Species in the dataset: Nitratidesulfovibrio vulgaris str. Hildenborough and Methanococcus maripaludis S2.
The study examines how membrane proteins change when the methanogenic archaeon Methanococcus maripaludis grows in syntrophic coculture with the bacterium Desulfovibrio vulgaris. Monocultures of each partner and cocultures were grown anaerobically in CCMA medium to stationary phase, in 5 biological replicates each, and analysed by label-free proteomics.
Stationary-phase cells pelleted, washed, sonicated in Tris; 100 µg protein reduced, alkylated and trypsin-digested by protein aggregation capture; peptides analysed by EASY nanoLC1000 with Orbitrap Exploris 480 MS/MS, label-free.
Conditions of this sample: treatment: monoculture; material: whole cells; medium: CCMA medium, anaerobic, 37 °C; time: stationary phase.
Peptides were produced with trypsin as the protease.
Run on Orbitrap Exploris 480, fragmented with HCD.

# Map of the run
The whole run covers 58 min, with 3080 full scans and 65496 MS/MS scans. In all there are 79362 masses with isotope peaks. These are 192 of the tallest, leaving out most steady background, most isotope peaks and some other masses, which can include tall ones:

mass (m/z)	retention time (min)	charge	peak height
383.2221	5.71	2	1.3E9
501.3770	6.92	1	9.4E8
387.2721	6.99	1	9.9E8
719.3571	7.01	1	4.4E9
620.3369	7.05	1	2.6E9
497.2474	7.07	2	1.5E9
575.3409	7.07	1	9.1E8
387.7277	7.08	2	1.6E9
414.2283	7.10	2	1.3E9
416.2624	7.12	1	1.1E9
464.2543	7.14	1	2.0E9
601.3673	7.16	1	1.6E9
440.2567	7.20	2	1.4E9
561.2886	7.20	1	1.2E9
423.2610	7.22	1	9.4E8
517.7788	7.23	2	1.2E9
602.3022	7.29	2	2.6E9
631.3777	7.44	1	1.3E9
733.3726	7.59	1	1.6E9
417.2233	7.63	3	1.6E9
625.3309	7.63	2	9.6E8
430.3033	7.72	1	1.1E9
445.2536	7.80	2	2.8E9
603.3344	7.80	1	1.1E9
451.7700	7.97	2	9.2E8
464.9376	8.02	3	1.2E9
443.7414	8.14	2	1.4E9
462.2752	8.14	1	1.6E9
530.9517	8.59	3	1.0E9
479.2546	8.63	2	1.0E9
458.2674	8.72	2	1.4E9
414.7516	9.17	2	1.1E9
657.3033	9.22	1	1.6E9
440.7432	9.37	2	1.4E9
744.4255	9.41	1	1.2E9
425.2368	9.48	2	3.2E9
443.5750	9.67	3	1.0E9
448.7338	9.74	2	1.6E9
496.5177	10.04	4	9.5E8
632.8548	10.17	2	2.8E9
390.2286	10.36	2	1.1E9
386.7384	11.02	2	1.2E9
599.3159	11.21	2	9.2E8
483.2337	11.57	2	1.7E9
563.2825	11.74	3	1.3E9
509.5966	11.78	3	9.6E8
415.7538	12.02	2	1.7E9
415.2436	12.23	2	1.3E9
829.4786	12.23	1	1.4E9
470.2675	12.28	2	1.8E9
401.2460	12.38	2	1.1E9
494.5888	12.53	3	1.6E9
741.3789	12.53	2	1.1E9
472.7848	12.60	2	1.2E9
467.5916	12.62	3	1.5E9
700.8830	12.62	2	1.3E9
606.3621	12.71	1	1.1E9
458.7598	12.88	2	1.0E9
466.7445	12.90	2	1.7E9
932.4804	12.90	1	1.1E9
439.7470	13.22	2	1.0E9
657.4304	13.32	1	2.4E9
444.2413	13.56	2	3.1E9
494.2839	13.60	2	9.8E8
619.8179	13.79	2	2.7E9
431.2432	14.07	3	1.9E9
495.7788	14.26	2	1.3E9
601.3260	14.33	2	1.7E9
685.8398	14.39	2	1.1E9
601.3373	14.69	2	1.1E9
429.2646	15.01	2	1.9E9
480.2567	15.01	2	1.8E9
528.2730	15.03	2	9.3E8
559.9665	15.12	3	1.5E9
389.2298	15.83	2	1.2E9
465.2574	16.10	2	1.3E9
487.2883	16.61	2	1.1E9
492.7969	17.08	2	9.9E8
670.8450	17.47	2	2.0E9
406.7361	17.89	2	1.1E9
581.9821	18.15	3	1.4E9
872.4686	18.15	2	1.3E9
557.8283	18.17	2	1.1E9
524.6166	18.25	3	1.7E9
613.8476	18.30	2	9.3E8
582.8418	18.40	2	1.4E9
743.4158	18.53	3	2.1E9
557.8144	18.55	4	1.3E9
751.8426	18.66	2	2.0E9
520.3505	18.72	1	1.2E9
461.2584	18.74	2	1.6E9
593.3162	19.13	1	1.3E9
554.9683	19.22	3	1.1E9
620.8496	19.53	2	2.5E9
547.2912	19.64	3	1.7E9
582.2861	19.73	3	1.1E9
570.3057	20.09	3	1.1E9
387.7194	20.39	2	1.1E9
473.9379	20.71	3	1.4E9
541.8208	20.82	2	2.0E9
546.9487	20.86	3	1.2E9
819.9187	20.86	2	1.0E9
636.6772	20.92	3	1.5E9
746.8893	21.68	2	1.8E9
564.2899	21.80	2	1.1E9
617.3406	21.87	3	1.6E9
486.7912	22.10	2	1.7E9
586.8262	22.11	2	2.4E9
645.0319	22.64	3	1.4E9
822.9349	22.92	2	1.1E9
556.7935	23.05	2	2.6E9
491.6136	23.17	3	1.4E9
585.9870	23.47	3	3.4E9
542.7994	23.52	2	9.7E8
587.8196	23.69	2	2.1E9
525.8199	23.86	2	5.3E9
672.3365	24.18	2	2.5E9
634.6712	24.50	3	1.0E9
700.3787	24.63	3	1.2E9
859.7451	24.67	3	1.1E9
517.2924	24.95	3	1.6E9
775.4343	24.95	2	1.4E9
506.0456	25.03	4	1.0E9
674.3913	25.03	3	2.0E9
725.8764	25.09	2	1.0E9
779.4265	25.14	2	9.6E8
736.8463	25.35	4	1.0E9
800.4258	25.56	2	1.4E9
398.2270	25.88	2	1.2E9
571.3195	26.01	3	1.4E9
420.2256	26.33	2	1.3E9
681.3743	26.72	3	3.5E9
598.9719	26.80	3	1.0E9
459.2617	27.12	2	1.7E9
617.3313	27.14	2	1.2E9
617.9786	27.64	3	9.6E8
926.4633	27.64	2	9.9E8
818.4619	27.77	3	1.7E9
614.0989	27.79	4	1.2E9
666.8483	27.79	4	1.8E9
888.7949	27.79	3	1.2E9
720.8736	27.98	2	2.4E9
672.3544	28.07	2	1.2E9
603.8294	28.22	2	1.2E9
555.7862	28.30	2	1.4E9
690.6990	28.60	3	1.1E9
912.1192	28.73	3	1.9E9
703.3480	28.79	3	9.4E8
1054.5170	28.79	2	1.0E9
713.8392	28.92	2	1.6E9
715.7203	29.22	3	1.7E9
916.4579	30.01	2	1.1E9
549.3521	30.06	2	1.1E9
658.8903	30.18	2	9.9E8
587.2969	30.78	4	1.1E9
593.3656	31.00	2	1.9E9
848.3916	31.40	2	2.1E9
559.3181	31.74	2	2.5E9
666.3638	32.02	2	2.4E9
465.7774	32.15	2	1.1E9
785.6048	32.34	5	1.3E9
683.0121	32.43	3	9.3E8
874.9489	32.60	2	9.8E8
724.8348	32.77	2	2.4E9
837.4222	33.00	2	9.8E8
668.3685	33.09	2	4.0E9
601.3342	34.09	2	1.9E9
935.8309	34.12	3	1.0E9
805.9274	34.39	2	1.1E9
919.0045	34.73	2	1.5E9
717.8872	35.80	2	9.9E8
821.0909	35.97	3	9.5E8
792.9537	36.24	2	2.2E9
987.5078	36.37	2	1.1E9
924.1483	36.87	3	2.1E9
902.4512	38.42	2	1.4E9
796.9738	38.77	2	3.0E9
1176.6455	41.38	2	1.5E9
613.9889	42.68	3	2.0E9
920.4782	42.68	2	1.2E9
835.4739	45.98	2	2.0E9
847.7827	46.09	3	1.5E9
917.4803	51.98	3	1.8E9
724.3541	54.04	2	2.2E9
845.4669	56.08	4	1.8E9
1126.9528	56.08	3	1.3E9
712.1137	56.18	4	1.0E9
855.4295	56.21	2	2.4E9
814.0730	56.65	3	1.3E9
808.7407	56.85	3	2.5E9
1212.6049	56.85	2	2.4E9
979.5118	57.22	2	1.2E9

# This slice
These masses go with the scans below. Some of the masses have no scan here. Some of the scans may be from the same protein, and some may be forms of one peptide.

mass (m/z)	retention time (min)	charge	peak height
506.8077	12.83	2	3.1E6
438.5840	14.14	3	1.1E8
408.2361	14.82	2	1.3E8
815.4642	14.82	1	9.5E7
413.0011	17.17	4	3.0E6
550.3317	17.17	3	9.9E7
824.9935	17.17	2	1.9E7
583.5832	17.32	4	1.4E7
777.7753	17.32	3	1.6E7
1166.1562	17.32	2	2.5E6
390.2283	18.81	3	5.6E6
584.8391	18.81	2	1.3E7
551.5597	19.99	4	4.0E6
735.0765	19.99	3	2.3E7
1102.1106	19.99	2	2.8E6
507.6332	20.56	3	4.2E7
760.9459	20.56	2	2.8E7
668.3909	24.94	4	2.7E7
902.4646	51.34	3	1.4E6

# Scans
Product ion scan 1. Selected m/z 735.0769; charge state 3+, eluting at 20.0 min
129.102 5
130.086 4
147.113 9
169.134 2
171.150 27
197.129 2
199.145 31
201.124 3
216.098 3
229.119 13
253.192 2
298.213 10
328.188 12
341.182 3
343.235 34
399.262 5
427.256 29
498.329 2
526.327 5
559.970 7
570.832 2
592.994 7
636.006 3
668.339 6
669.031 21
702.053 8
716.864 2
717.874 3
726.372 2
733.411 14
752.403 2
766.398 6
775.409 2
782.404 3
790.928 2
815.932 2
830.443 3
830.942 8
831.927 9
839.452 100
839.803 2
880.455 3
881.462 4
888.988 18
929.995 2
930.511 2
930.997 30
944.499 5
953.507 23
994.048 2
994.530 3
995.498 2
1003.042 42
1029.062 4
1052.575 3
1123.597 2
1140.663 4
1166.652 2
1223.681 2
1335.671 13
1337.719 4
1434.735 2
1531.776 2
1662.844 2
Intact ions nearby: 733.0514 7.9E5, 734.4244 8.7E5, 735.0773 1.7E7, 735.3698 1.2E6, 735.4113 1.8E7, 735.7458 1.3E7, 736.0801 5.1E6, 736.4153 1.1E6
Proposed peptide: VVVEVPDKNGPIVRENDPVK
Chance of being right: 0.99
From: A-type ATP synthase subunit F (atpF, Q6LYE8)
Fragment annotation:
y1-H2O	129.102
y1-NH3	130.086
y1	147.113
int(VP-CO)	169.134
a2	171.150
int(VP)	197.129
b2	199.145
int(VE-CO)	201.124
int(VE)	229.119
b3	298.213
int(VVE)	328.188
int(PDK)	341.182
y3	343.235
a4	399.262
b4	427.256
a5	498.329
b5	526.327
y17 3+	636.006
y18 3+	669.031
y19 3+	702.053
y13 2+	733.411
y14-NH3 2+	782.404
y14 2+	790.928
y15-H2O 2+	830.443
y15-NH3 2+	830.942
y15 2+	839.452
y16 2+	888.988
b17 2+	930.997
y17-H2O 2+	944.499
y17 2+	953.507
y18-NH3 2+	994.530
y18 2+	1003.042
b19 2+	1029.062
y19 2+	1052.575
y10	1166.652
y11	1223.681
y12	1337.719

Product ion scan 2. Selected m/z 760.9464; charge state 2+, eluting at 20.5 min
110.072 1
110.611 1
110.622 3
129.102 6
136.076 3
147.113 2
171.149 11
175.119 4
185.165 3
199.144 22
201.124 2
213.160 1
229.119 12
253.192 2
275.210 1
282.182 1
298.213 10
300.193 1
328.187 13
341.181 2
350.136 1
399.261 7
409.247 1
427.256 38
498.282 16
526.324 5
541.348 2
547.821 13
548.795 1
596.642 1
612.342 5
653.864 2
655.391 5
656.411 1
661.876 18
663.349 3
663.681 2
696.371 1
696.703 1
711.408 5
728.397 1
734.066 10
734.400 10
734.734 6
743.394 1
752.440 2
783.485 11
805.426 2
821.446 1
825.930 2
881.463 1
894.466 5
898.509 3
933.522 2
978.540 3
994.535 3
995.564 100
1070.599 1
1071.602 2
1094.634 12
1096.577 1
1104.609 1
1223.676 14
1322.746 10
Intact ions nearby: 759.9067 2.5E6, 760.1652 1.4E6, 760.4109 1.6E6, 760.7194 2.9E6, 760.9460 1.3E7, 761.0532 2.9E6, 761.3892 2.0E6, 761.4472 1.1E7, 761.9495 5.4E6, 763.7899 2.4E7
Compared with scan 1, the neutral mass is about 682.33 Da lighter. Shared peaks include that scan's b2, b3, b4 and b5. Moved by the same mass, divided by the ion's charge: scan 1's y11 to 541.348 (y5 here), y12 to 655.391 (y6 here), y15 2+ to 498.282 (y9 2+ here), y16 2+ to 547.821 (y10 2+ here), y17 2+ to 612.342 (y11 2+ here).
Proposed peptide: VVVEVPDKNGPIVR
Chance of being right: 0.99
From: A-type ATP synthase subunit F (atpF, Q6LYE8)
Fragment annotation:
a2	171.149
y1	175.119
int(IV-CO)	185.165
b2	199.144
int(VE-CO)	201.124
int(IV)	213.160
int(VE)	229.119
b3	298.213
int(VVE)	328.187
int(PDK)	341.181
a4	399.261
b4-H2O	409.247
b4	427.256
y9 2+	498.282
b5	526.324
y5	541.348
y10 2+	547.821
y11 2+	612.342
y6	655.391
y12 2+	661.876
y13 2+	711.408
y7	783.485
y8	898.509
y9-NH3	978.540
y9	995.564
y10	1094.634
y11	1223.676
y12	1322.746

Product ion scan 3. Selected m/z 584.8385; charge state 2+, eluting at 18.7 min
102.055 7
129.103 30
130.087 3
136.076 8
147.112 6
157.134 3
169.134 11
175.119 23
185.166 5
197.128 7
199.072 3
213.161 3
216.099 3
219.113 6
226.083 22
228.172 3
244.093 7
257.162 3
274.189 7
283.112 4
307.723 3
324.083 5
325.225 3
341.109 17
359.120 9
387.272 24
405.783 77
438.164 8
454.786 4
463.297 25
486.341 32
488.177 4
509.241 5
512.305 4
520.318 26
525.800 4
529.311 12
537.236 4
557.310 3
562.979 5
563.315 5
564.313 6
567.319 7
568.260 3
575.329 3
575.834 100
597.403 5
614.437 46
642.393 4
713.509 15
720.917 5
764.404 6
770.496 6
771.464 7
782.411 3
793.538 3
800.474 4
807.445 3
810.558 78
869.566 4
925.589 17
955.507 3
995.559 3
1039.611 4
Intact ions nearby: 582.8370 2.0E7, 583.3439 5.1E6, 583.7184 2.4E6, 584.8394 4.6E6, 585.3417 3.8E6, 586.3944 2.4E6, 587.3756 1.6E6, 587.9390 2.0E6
Proposed peptide: ENDPVKVLVR
Chance of being right: 0.99
From: A-type ATP synthase subunit F (atpF, Q6LYE8)
Fragment annotation:
a1	102.055
int(PV-CO)	169.134
y1	175.119
int(VL-CO)	185.166
int(PV)	197.128
int(VL)	213.161
a2	216.099
b2-H2O	226.083
int(VK)	228.172
b2	244.093
y2-NH3	257.162
y2	274.189
y5 2+	307.723
int(PVK)	325.225
b3-H2O	341.109
b3	359.120
y3	387.272
y7 2+	405.783
b4-H2O	438.164
y8-NH3 2+	454.786
y8 2+	463.297
y4	486.341
y9 2+	520.318
b5-H2O	537.236
p-H2O 2+	575.834
y5	614.437
y6	713.509
b7	782.411
y7-NH3	793.538
y7	810.558
y8	925.589

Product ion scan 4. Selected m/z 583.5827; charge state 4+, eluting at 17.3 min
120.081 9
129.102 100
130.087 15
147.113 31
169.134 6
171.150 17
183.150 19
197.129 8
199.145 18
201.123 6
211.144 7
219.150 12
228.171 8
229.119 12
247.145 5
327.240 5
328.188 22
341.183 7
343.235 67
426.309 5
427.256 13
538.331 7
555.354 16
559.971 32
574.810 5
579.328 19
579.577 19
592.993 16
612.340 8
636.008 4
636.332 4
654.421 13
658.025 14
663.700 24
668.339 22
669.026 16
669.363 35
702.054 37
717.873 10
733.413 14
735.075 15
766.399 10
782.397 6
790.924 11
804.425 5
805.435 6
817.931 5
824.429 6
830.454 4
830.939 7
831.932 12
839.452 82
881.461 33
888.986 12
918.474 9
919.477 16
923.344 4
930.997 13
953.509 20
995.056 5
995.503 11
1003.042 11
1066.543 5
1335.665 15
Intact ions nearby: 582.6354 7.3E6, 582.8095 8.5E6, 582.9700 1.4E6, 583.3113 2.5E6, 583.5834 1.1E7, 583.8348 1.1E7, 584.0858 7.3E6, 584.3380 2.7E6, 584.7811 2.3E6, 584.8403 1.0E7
Against scan 1, this peptide measures about 128.09 Da heavier. The peaks in common include scan 1's y14 2+, y15 2+, y16 2+, y17 2+, y17 3+, y18 2+, y18 3+ and y19 3+. Shifted by that mass: that scan's b2 to 327.240 (b3 here), b3 to 426.309 (b4 here), b4 to 555.354 (b5 here), b5 to 654.421 (b6 here).
Proposed peptide: KVVVEVPDKNGPIVRENDPVK
Chance of being right: 0.99
From: A-type ATP synthase subunit F (atpF, Q6LYE8)
Fragment annotation:
y1-H2O	129.102
y1-NH3	130.087
y1	147.113
int(VP-CO)	169.134
int(VV-CO)	171.150
int(VP)	197.129
int(VV)	199.145
int(VE-CO)	201.123
b2-NH3	211.144
b2	228.171
int(VE)	229.119
b3	327.240
int(VVE)	328.188
int(PDK)	341.183
y3	343.235
b4	426.309
int(VVVE)	427.256
b5-NH3	538.331
b5	555.354
y15 3+	559.971
p-NH3 4+	579.328
p-NH3 4+ iso1	579.577
y16 3+	592.993
y11 2+	612.340
y17 3+	636.008
b6	654.421
b18 3+	663.700
y18 3+	669.026
y12 2+	669.363
y19 3+	702.054
y13 2+	733.413
y20 3+	735.075
y14 2+	790.924
y15-H2O 2+	830.454
y15-NH3 2+	830.939
y15 2+	839.452
y16 2+	888.986
y17 2+	953.509
y18 2+	1003.042

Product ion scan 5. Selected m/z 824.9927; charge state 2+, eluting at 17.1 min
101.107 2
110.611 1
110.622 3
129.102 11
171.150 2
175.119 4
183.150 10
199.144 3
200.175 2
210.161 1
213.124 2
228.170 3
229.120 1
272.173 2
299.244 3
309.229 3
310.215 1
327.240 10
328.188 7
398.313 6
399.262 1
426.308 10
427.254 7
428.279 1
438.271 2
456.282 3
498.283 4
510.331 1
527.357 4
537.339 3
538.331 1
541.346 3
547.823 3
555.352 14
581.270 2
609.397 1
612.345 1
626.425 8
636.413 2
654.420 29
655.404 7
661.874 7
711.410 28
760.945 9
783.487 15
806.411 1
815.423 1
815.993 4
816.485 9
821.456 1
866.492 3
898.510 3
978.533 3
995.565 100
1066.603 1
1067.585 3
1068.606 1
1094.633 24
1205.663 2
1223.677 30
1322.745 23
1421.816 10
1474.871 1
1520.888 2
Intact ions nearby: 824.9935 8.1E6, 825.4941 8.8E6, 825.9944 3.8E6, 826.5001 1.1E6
Relative to scan 2, the neutral mass is about 128.09 Da heavier. Recurring here: scan 2's y9 2+, y10, y10 2+, y11, y11 2+, y12, y12 2+ and y13 2+. Moved by the same mass: scan 2's b2 to 327.240 (b3 here), b3 to 426.308 (b4 here), b4 to 555.352 (b5 here), b5 to 654.420 (b6 here).
Proposed peptide: KVVVEVPDKNGPIVR
Chance of being right: 0.99
From: A-type ATP synthase subunit F (atpF, Q6LYE8)
Fragment annotation:
a1	101.107
int(VV-CO)	171.150
y1	175.119
int(VV)	199.144
a2	200.175
b2-H2O	210.161
b2	228.170
int(VE)	229.120
a3	299.244
b3-H2O	309.229
b3-NH3	310.215
b3	327.240
int(VVE)	328.188
a4	398.313
b4	426.308
int(VVVE)	427.254
y9 2+	498.283
a5	527.357
b5-H2O	537.339
y5	541.346
y10 2+	547.823
b5	555.352
y11 2+	612.345
a6	626.425
b6-H2O	636.413
b6	654.420
y12 2+	661.874
y13 2+	711.410
y14 2+	760.945
y7	783.487
p-H2O 2+	815.993
p-NH3 2+	816.485
b8	866.492
y8	898.510
y9-NH3	978.533
y9	995.565
y10	1094.633
y11-H2O	1205.663
y11	1223.677
y12	1322.745
y13	1421.816
b14	1474.871
y14	1520.888

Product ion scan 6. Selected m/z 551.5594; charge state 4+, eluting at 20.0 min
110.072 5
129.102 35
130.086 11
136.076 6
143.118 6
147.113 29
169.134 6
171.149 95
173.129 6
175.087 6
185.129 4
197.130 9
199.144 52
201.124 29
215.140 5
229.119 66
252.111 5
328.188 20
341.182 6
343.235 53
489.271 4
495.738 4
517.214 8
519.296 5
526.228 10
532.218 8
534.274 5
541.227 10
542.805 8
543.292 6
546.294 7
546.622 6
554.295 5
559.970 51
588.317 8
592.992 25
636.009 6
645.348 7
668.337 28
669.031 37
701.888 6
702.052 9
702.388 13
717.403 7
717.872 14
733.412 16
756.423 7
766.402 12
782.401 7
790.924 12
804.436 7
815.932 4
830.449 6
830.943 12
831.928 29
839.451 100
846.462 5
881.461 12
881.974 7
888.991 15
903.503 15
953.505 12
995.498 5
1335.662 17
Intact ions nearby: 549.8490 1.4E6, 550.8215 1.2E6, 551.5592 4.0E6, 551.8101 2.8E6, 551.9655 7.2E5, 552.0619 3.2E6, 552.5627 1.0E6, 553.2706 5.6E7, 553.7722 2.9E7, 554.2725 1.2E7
Same neutral mass as scan 1, at another charge and at about the same time. Recurring here: scan 1's y13 2+, y14 2+, y15 2+, y16 2+, y17 2+, y17 3+, y18 3+ and y19 3+.
Proposed peptide: VVVEVPDKNGPIVRENDPVK
Chance of being right: 0.90
From: A-type ATP synthase subunit F (atpF, Q6LYE8)
Fragment annotation:
y1-H2O	129.102
y1-NH3	130.086
y1	147.113
int(VP-CO)	169.134
a2	171.149
int(VP)	197.130
b2	199.144
int(VE-CO)	201.124
int(VE)	229.119
int(VVE)	328.188
int(PDK)	341.182
y3	343.235
y13 3+	489.271
y5-H2O	554.295
y15 3+	559.970
y16 3+	592.992
y17 3+	636.009
y18 3+	669.031
y19 3+	702.052
y19 3+ iso1	702.388
y13 2+	733.412
y14 2+	790.924
y15-H2O 2+	830.449
y15-NH3 2+	830.943
y15 2+	839.451
y16 2+	888.991
y17 2+	953.505

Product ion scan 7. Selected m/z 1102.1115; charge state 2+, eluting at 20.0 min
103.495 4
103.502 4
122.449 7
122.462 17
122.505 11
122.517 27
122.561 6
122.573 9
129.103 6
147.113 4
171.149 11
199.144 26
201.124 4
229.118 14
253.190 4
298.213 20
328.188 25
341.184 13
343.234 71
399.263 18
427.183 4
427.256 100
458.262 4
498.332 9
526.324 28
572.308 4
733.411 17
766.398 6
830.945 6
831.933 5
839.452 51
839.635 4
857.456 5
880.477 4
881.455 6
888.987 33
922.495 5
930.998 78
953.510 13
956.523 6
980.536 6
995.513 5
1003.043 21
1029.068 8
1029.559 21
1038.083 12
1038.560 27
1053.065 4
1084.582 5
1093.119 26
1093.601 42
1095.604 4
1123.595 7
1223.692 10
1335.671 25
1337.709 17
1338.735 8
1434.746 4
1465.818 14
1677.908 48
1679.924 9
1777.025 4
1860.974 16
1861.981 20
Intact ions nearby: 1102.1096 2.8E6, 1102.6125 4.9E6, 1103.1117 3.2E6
The same neutral mass as scan 6, in a different charge state and at about the same time. The peaks in common include that scan's b2, y1, y3, y13 2+, y15 2+, y16 2+ and y17 2+.
Proposed peptide: VVVEVPDKNGPIVRENDPVK
Chance of being right: 0.99
From: A-type ATP synthase subunit F (atpF, Q6LYE8)
Fragment annotation:
y1-H2O	129.103
y1	147.113
a2	171.149
b2	199.144
int(VE-CO)	201.124
int(VE)	229.118
b3	298.213
int(VVE)	328.188
int(PDK)	341.184
y3	343.234
a4	399.263
b4	427.256
y4	458.262
a5	498.332
b5	526.324
y5	572.308
y13 2+	733.411
y15-NH3 2+	830.945
y15 2+	839.452
y7	857.456
y16-NH3 2+	880.477
y16 2+	888.987
b17-NH3 2+	922.495
b17 2+	930.998
y17 2+	953.510
y8	956.523
b9	980.536
y18 2+	1003.043
b19 2+	1029.068
p-H2O 2+	1093.119
p-NH3 2+	1093.601
y11	1223.692
y12	1337.709
y13	1465.818
y15	1677.908
b17	1860.974
b17 iso1	1861.981

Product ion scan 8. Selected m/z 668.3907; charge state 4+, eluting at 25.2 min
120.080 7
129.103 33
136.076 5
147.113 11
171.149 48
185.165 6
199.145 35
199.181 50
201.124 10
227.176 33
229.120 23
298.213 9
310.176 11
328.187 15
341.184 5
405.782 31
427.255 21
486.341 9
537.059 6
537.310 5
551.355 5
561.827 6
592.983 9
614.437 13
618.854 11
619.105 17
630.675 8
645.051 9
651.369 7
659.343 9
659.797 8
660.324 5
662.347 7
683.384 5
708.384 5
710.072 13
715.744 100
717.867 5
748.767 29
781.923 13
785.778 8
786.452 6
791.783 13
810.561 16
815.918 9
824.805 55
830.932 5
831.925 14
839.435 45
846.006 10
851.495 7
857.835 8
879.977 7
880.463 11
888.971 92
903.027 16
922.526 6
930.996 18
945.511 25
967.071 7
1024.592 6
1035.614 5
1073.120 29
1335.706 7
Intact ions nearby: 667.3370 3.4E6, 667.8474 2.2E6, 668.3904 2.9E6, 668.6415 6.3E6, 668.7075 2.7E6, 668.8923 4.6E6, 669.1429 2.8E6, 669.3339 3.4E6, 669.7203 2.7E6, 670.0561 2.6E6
Compared with scan 1, the neutral mass is about 467.32 Da heavier. The peaks in common include that scan's b2, b3, b4 and b17 2+. Shifted by that mass, divided by the ion's charge: scan 1's y1 to 614.437 (y5 here), y3 to 810.561 (y7 here), y13 2+ to 967.071 (y17 2+ here), y14 2+ to 1024.592 (y18 2+ here), y15 2+ to 1073.120 (y19 2+ here).
Proposed peptide: VVVEVPDKNGPIVRENDPVKVLVR
Chance of being right: 0.99
From: A-type ATP synthase subunit F (atpF, Q6LYE8)
Fragment annotation:
a2	171.149
b2	199.145
int(VE-CO)	201.124
int(VE)	229.120
b3	298.213
int(VVE-H2O)	310.176
int(VVE)	328.187
int(PDK)	341.184
y7 2+	405.782
b4	427.255
y4	486.341
y5	614.437
y22 4+	618.854
y22 4+ iso1	619.105
y17 3+	645.051
y19 3+	715.744
y20 3+	748.767
y21 3+	791.783
y7	810.561
y22 3+	824.805
y15 2+	846.006
y23 3+	857.835
y16 2+	903.027
b17 2+	930.996
y17 2+	967.071
y18 2+	1024.592
y19 2+	1073.120

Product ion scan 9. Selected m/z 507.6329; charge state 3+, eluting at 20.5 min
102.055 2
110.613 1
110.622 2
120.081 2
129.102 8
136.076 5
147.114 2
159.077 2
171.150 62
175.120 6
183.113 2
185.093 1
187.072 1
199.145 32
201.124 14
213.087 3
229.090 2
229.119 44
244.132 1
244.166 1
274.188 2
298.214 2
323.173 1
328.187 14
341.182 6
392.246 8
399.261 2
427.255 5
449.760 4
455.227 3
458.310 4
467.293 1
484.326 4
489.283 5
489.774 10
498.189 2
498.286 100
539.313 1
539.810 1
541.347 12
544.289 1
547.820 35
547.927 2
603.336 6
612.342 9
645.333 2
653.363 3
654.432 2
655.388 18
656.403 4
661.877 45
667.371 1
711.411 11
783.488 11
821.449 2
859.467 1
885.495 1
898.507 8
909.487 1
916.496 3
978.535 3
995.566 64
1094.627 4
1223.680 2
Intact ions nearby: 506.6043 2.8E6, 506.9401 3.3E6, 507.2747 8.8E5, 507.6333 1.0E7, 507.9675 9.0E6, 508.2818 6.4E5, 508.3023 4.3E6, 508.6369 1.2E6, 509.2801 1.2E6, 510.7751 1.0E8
The same neutral mass as scan 2, at another charge and at about the same time. Shared peaks include that scan's y9, y9 2+, y10, y10 2+, y11, y11 2+, y12 2+ and y13 2+.
Proposed peptide: VVVEVPDKNGPIVR
Chance of being right: 0.99
From: A-type ATP synthase subunit F (atpF, Q6LYE8)
Fragment annotation:
immonium E	102.055
a2	171.150
y1	175.120
int(PD-CO)	185.093
b2	199.145
int(VE-CO)	201.124
int(PD)	213.087
int(VE)	229.119
int(DK)	244.132
y2	274.188
b3	298.214
int(VVE)	328.187
int(PDK)	341.182
y7 2+	392.246
a4	399.261
b4	427.255
y8 2+	449.760
int(PDKN)	455.227
y4-NH3	467.293
y4	484.326
y9-H2O 2+	489.283
y9-NH3 2+	489.774
y9 2+	498.286
y10-NH3 2+	539.313
y10-NH3 2+ iso1	539.810
y5	541.347
y10 2+	547.820
y11-H2O 2+	603.336
y11 2+	612.342
y12-NH3 2+	653.363
y6	655.388
y12 2+	661.877
y13 2+	711.411
y7	783.488
y8	898.507
y9-NH3	978.535
y9	995.566
y10	1094.627
y11	1223.680

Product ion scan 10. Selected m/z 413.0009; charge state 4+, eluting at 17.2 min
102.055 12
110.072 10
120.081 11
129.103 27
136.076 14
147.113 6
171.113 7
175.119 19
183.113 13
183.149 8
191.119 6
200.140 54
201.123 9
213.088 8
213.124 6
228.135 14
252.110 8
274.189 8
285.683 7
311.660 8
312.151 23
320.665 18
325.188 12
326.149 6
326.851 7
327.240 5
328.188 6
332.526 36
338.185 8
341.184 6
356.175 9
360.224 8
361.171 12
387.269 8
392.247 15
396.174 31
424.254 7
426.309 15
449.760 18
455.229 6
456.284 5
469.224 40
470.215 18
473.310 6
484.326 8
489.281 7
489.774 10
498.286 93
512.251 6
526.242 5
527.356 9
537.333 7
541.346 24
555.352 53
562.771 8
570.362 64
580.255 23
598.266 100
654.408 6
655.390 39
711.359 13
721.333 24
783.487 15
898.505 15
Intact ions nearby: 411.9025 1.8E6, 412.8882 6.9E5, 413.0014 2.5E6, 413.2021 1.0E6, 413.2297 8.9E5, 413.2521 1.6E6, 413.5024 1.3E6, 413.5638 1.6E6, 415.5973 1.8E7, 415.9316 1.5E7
Same neutral mass as scan 5, at another charge and at about the same time. Recurring here: scan 5's b3, b4, b5, y1, y5, y7, y8 and y9 2+.
Proposed peptide: KVVVEVPDKNGPIVR
Chance of being right: 0.99
From: A-type ATP synthase subunit F (atpF, Q6LYE8)
Fragment annotation:
immonium E	102.055
y1	175.119
y2	274.189
b3	327.240
int(VVE)	328.188
y9 3+	332.526
int(PDK)	341.184
y3	387.269
y7 2+	392.247
b4	426.309
y8 2+	449.760
int(PDKN)	455.229
y4	484.326
y9-NH3 2+	489.774
y9 2+	498.286
int(PDKNG)	512.251
a5	527.356
y5	541.346
b5	555.352
y6	655.390
y7	783.487
y8	898.505
Probably mixed in: AFHNPTPLNVK/3 at m/z 413.23, with y1 147.113, b3 356.175, y3 360.224, b4 470.215, y4 473.310, y5 570.362

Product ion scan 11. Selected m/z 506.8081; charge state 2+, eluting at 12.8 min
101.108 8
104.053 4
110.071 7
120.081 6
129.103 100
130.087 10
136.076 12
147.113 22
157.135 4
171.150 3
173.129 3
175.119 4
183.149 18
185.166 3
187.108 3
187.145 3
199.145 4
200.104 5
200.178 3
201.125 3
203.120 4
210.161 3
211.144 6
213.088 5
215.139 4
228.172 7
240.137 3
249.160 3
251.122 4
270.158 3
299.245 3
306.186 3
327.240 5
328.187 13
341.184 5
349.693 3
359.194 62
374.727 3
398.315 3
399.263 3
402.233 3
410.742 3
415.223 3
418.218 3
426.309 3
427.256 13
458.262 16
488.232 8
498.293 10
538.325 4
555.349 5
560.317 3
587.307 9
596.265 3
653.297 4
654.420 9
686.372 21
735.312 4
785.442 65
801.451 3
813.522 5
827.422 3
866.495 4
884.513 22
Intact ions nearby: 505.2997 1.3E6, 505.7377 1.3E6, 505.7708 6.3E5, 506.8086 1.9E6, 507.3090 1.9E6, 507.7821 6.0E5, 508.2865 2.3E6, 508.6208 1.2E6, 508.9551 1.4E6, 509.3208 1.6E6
Relative to scan 5, the neutral mass is about 636.37 Da lighter. The peaks in common include scan 5's b2, b3, b4, b5, b6 and b8. Moved by the same mass: scan 5's y7 to 147.113 (y1 here), y9 to 359.194 (y3 here), y10 to 458.262 (y4 here), y11 to 587.307 (y5 here), y12 to 686.372 (y6 here).
Proposed peptide: KVVVEVPDK
Chance of being right: 0.99
From: A-type ATP synthase subunit F (atpF, Q6LYE8)
Fragment annotation:
a1	101.108
y1-H2O	129.103
y1-NH3	130.087
y1	147.113
int(VV-CO)	171.150
int(VV)	199.145
a2	200.178
b2-H2O	210.161
b2-NH3	211.144
int(PD)	213.088
b2	228.172
a3	299.245
b3	327.240
int(VVE)	328.187
y3-H2O	341.184
y3	359.194
a4	398.315
b4	426.309
int(VVVE)	427.256
y4	458.262
p-NH3 2+	498.293
b5-NH3	538.325
b5	555.349
y5	587.307
b6	654.420
y6	686.372
y7	785.442
b8	866.495
y8	884.513

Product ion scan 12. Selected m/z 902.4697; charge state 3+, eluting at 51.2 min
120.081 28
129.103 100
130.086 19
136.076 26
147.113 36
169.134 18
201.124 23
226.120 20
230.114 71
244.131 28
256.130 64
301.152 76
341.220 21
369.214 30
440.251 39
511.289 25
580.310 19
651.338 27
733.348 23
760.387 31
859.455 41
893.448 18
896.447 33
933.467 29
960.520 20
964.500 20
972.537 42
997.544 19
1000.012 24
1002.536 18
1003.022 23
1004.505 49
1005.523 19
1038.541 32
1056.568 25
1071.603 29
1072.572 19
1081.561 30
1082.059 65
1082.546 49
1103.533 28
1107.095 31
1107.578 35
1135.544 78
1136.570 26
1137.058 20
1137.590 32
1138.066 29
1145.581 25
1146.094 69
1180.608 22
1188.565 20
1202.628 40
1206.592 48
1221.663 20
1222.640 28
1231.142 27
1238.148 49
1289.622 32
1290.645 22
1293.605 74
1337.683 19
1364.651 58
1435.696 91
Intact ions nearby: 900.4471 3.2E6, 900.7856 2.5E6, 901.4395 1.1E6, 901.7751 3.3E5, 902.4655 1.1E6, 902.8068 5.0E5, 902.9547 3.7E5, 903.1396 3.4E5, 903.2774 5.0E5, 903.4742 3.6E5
Proposed peptide: no peptide assigned

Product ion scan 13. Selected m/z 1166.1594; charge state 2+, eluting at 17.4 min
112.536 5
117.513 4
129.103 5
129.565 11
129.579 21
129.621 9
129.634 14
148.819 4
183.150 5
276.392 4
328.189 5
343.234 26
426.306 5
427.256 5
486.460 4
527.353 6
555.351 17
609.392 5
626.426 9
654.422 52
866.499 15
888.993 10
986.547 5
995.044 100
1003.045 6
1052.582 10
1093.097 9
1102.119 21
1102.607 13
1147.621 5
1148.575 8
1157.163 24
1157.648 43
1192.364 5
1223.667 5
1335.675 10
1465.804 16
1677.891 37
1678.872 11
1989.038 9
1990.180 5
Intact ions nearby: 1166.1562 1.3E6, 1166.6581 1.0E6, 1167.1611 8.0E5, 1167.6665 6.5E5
The same neutral mass as scan 4, at another charge and at about the same time. Shared peaks include that scan's b4, b5, b6, y3, y16 2+ and y18 2+.
Proposed peptide: KVVVEVPDKNGPIVRENDPVK
Chance of being right: 0.99
From: A-type ATP synthase subunit F (atpF, Q6LYE8)
Fragment annotation:
y1-H2O	129.103
int(VVE)	328.189
y3	343.234
b4	426.306
int(VVVE)	427.256
a5	527.353
b5	555.351
a6	626.426
b6	654.422
b8	866.499
y16 2+	888.993
b18-NH3 2+	986.547
b18 2+	995.044
y18 2+	1003.045
y19 2+	1052.582
b20 2+	1093.097
y20 2+	1102.119
p-H2O 2+	1157.163
p-NH3 2+	1157.648
y11	1223.667
y13	1465.804
y15	1677.891
b18	1989.038

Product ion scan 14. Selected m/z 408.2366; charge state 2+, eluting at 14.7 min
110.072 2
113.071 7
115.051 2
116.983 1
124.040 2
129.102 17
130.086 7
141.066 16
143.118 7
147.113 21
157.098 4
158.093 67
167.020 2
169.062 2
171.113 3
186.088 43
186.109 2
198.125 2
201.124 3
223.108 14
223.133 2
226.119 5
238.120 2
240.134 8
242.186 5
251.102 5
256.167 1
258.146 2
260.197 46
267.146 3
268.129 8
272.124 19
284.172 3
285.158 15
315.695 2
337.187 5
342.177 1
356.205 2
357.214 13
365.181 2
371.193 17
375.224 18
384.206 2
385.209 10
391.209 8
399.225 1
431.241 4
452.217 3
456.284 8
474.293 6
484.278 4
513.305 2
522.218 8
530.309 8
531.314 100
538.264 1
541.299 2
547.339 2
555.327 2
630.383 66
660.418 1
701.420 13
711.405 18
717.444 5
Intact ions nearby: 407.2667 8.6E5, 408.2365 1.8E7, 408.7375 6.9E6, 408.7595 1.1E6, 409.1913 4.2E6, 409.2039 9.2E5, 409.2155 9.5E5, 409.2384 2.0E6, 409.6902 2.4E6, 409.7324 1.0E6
Proposed peptide: NAVGVDIK
Chance of being right: 0.99
From: A-type ATP synthase subunit F (atpF, Q6LYE8)
Fragment annotation:
y1-H2O	129.102
y1-NH3	130.086
int(AV-CO)	143.118
y1	147.113
int(VG)	157.098
a2	158.093
b2-NH3	169.062
int(AV)	171.113
b2	186.088
y2-H2O	242.186
int(VGV)	256.167
y2	260.197
b3-H2O	267.146
b3-NH3	268.129
int(GVD)	272.124
b3	285.158
y6 2+	315.695
b4	342.177
y3-H2O	357.214
int(VGVD)	371.193
y3	375.224
int(GVDI)	385.209
y4-H2O	456.284
y4	474.293
y5-H2O	513.305
y5	531.314
b6-H2O	538.264
y6	630.383
y7	701.420

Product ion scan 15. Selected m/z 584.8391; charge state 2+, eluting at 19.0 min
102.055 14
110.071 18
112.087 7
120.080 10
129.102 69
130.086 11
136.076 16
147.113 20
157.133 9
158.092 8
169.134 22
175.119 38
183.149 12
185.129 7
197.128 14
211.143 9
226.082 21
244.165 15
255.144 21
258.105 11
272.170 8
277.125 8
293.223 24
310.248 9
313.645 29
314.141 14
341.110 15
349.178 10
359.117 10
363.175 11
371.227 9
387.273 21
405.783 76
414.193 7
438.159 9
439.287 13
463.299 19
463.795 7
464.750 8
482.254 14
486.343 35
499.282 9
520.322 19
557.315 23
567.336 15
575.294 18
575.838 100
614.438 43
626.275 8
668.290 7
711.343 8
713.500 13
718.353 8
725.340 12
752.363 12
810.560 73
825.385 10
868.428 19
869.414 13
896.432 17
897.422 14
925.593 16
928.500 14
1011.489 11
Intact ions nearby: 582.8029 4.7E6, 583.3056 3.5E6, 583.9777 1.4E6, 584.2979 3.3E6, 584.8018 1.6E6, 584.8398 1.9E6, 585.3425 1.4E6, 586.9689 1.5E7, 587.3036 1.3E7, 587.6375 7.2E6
The same precursor as scan 3 and at about the same time. Recurring here: scan 3's y4, y5, y6, y7, y7 2+, y8, y8 2+ and y9 2+.
Proposed peptide: ENDPVKVLVR
Chance of being right: 0.99
From: A-type ATP synthase subunit F (atpF, Q6LYE8)
Fragment annotation:
a1	102.055
immonium R-NH3	112.087
y1-NH3	158.092
int(PV-CO)	169.134
y1	175.119
int(PV)	197.128
b2-H2O	226.082
b3-H2O	341.110
b3	359.117
y3	387.273
y7 2+	405.783
b4-H2O	438.159
y8 2+	463.299
y4	486.343
y9 2+	520.322
p-H2O 2+	575.838
y5	614.438
y6	713.500
y7	810.560
y8	925.593

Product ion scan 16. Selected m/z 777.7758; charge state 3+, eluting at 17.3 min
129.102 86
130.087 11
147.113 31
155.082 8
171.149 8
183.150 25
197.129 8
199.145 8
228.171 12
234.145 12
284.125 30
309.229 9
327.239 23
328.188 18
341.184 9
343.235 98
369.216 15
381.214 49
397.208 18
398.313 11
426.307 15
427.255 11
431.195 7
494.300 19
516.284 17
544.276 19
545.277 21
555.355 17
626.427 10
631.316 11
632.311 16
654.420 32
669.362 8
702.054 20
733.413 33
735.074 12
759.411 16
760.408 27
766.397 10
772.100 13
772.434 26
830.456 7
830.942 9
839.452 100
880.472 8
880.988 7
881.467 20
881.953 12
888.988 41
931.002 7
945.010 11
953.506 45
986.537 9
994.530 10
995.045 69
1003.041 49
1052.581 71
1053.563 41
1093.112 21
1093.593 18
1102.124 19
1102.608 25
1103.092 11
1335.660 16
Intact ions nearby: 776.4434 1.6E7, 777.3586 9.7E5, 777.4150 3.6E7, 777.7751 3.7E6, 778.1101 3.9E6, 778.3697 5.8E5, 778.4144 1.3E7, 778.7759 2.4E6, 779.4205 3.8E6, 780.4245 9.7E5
Same neutral mass as scan 13, in a different charge state and at about the same time. Shared peaks include that scan's b5, b6, b18 2+, b20 2+, y3, y16 2+, y18 2+ and y19 2+.
Proposed peptide: KVVVEVPDKNGPIVRENDPVK
Chance of being right: 0.98
From: A-type ATP synthase subunit F (atpF, Q6LYE8)
Fragment annotation:
y1-H2O	129.102
y1-NH3	130.087
y1	147.113
int(GP)	155.082
int(VV-CO)	171.149
int(VP)	197.129
int(VV)	199.145
b2	228.171
b3-H2O	309.229
b3	327.239
int(VVE)	328.188
int(PDK)	341.184
y3	343.235
a4	398.313
b4	426.307
int(VVVE)	427.255
b5	555.355
a6	626.427
b6	654.420
y12 2+	669.362
y19 3+	702.054
y13 2+	733.413
y20 3+	735.074
p-NH3 3+	772.100
p-NH3 3+ iso1	772.434
y15-NH3 2+	830.942
y15 2+	839.452
y16-NH3 2+	880.472
y16 2+	888.988
y17 2+	953.506
b18-NH3 2+	986.537
y18-NH3 2+	994.530
b18 2+	995.045
y18 2+	1003.041
y19 2+	1052.581
b20 2+	1093.112
y20-NH3 2+	1093.593

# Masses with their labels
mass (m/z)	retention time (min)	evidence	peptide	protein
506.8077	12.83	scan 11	KVVVEVPDK	atpF
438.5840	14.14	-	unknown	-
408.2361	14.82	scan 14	NAVGVDIK	atpF
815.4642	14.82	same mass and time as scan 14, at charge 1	NAVGVDIK	atpF
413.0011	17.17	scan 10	KVVVEVPDKNGPIVR	atpF
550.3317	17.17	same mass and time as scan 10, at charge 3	KVVVEVPDKNGPIVR	atpF
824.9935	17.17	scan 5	KVVVEVPDKNGPIVR	atpF
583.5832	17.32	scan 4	KVVVEVPDKNGPIVRENDPVK	atpF
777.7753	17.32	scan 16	KVVVEVPDKNGPIVRENDPVK	atpF
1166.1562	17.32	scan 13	KVVVEVPDKNGPIVRENDPVK	atpF
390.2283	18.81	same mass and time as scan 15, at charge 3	ENDPVKVLVR	atpF
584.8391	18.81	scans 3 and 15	ENDPVKVLVR	atpF
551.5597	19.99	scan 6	VVVEVPDKNGPIVRENDPVK	atpF
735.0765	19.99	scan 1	VVVEVPDKNGPIVRENDPVK	atpF
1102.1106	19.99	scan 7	VVVEVPDKNGPIVRENDPVK	atpF
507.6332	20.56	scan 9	VVVEVPDKNGPIVR	atpF
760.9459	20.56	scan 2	VVVEVPDKNGPIVR	atpF
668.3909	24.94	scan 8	VVVEVPDKNGPIVRENDPVKVLVR	atpF
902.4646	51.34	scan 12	unknown	-

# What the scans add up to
- Scans 1, 2, 3, 4, 5, 6, 7, 8, 9, 10, 11, 13, 14, 15 and 16: 8 peptides of A-type ATP synthase subunit F (atpF, Q6LYE8). These scans cover residues 67-99 of its 99 residues.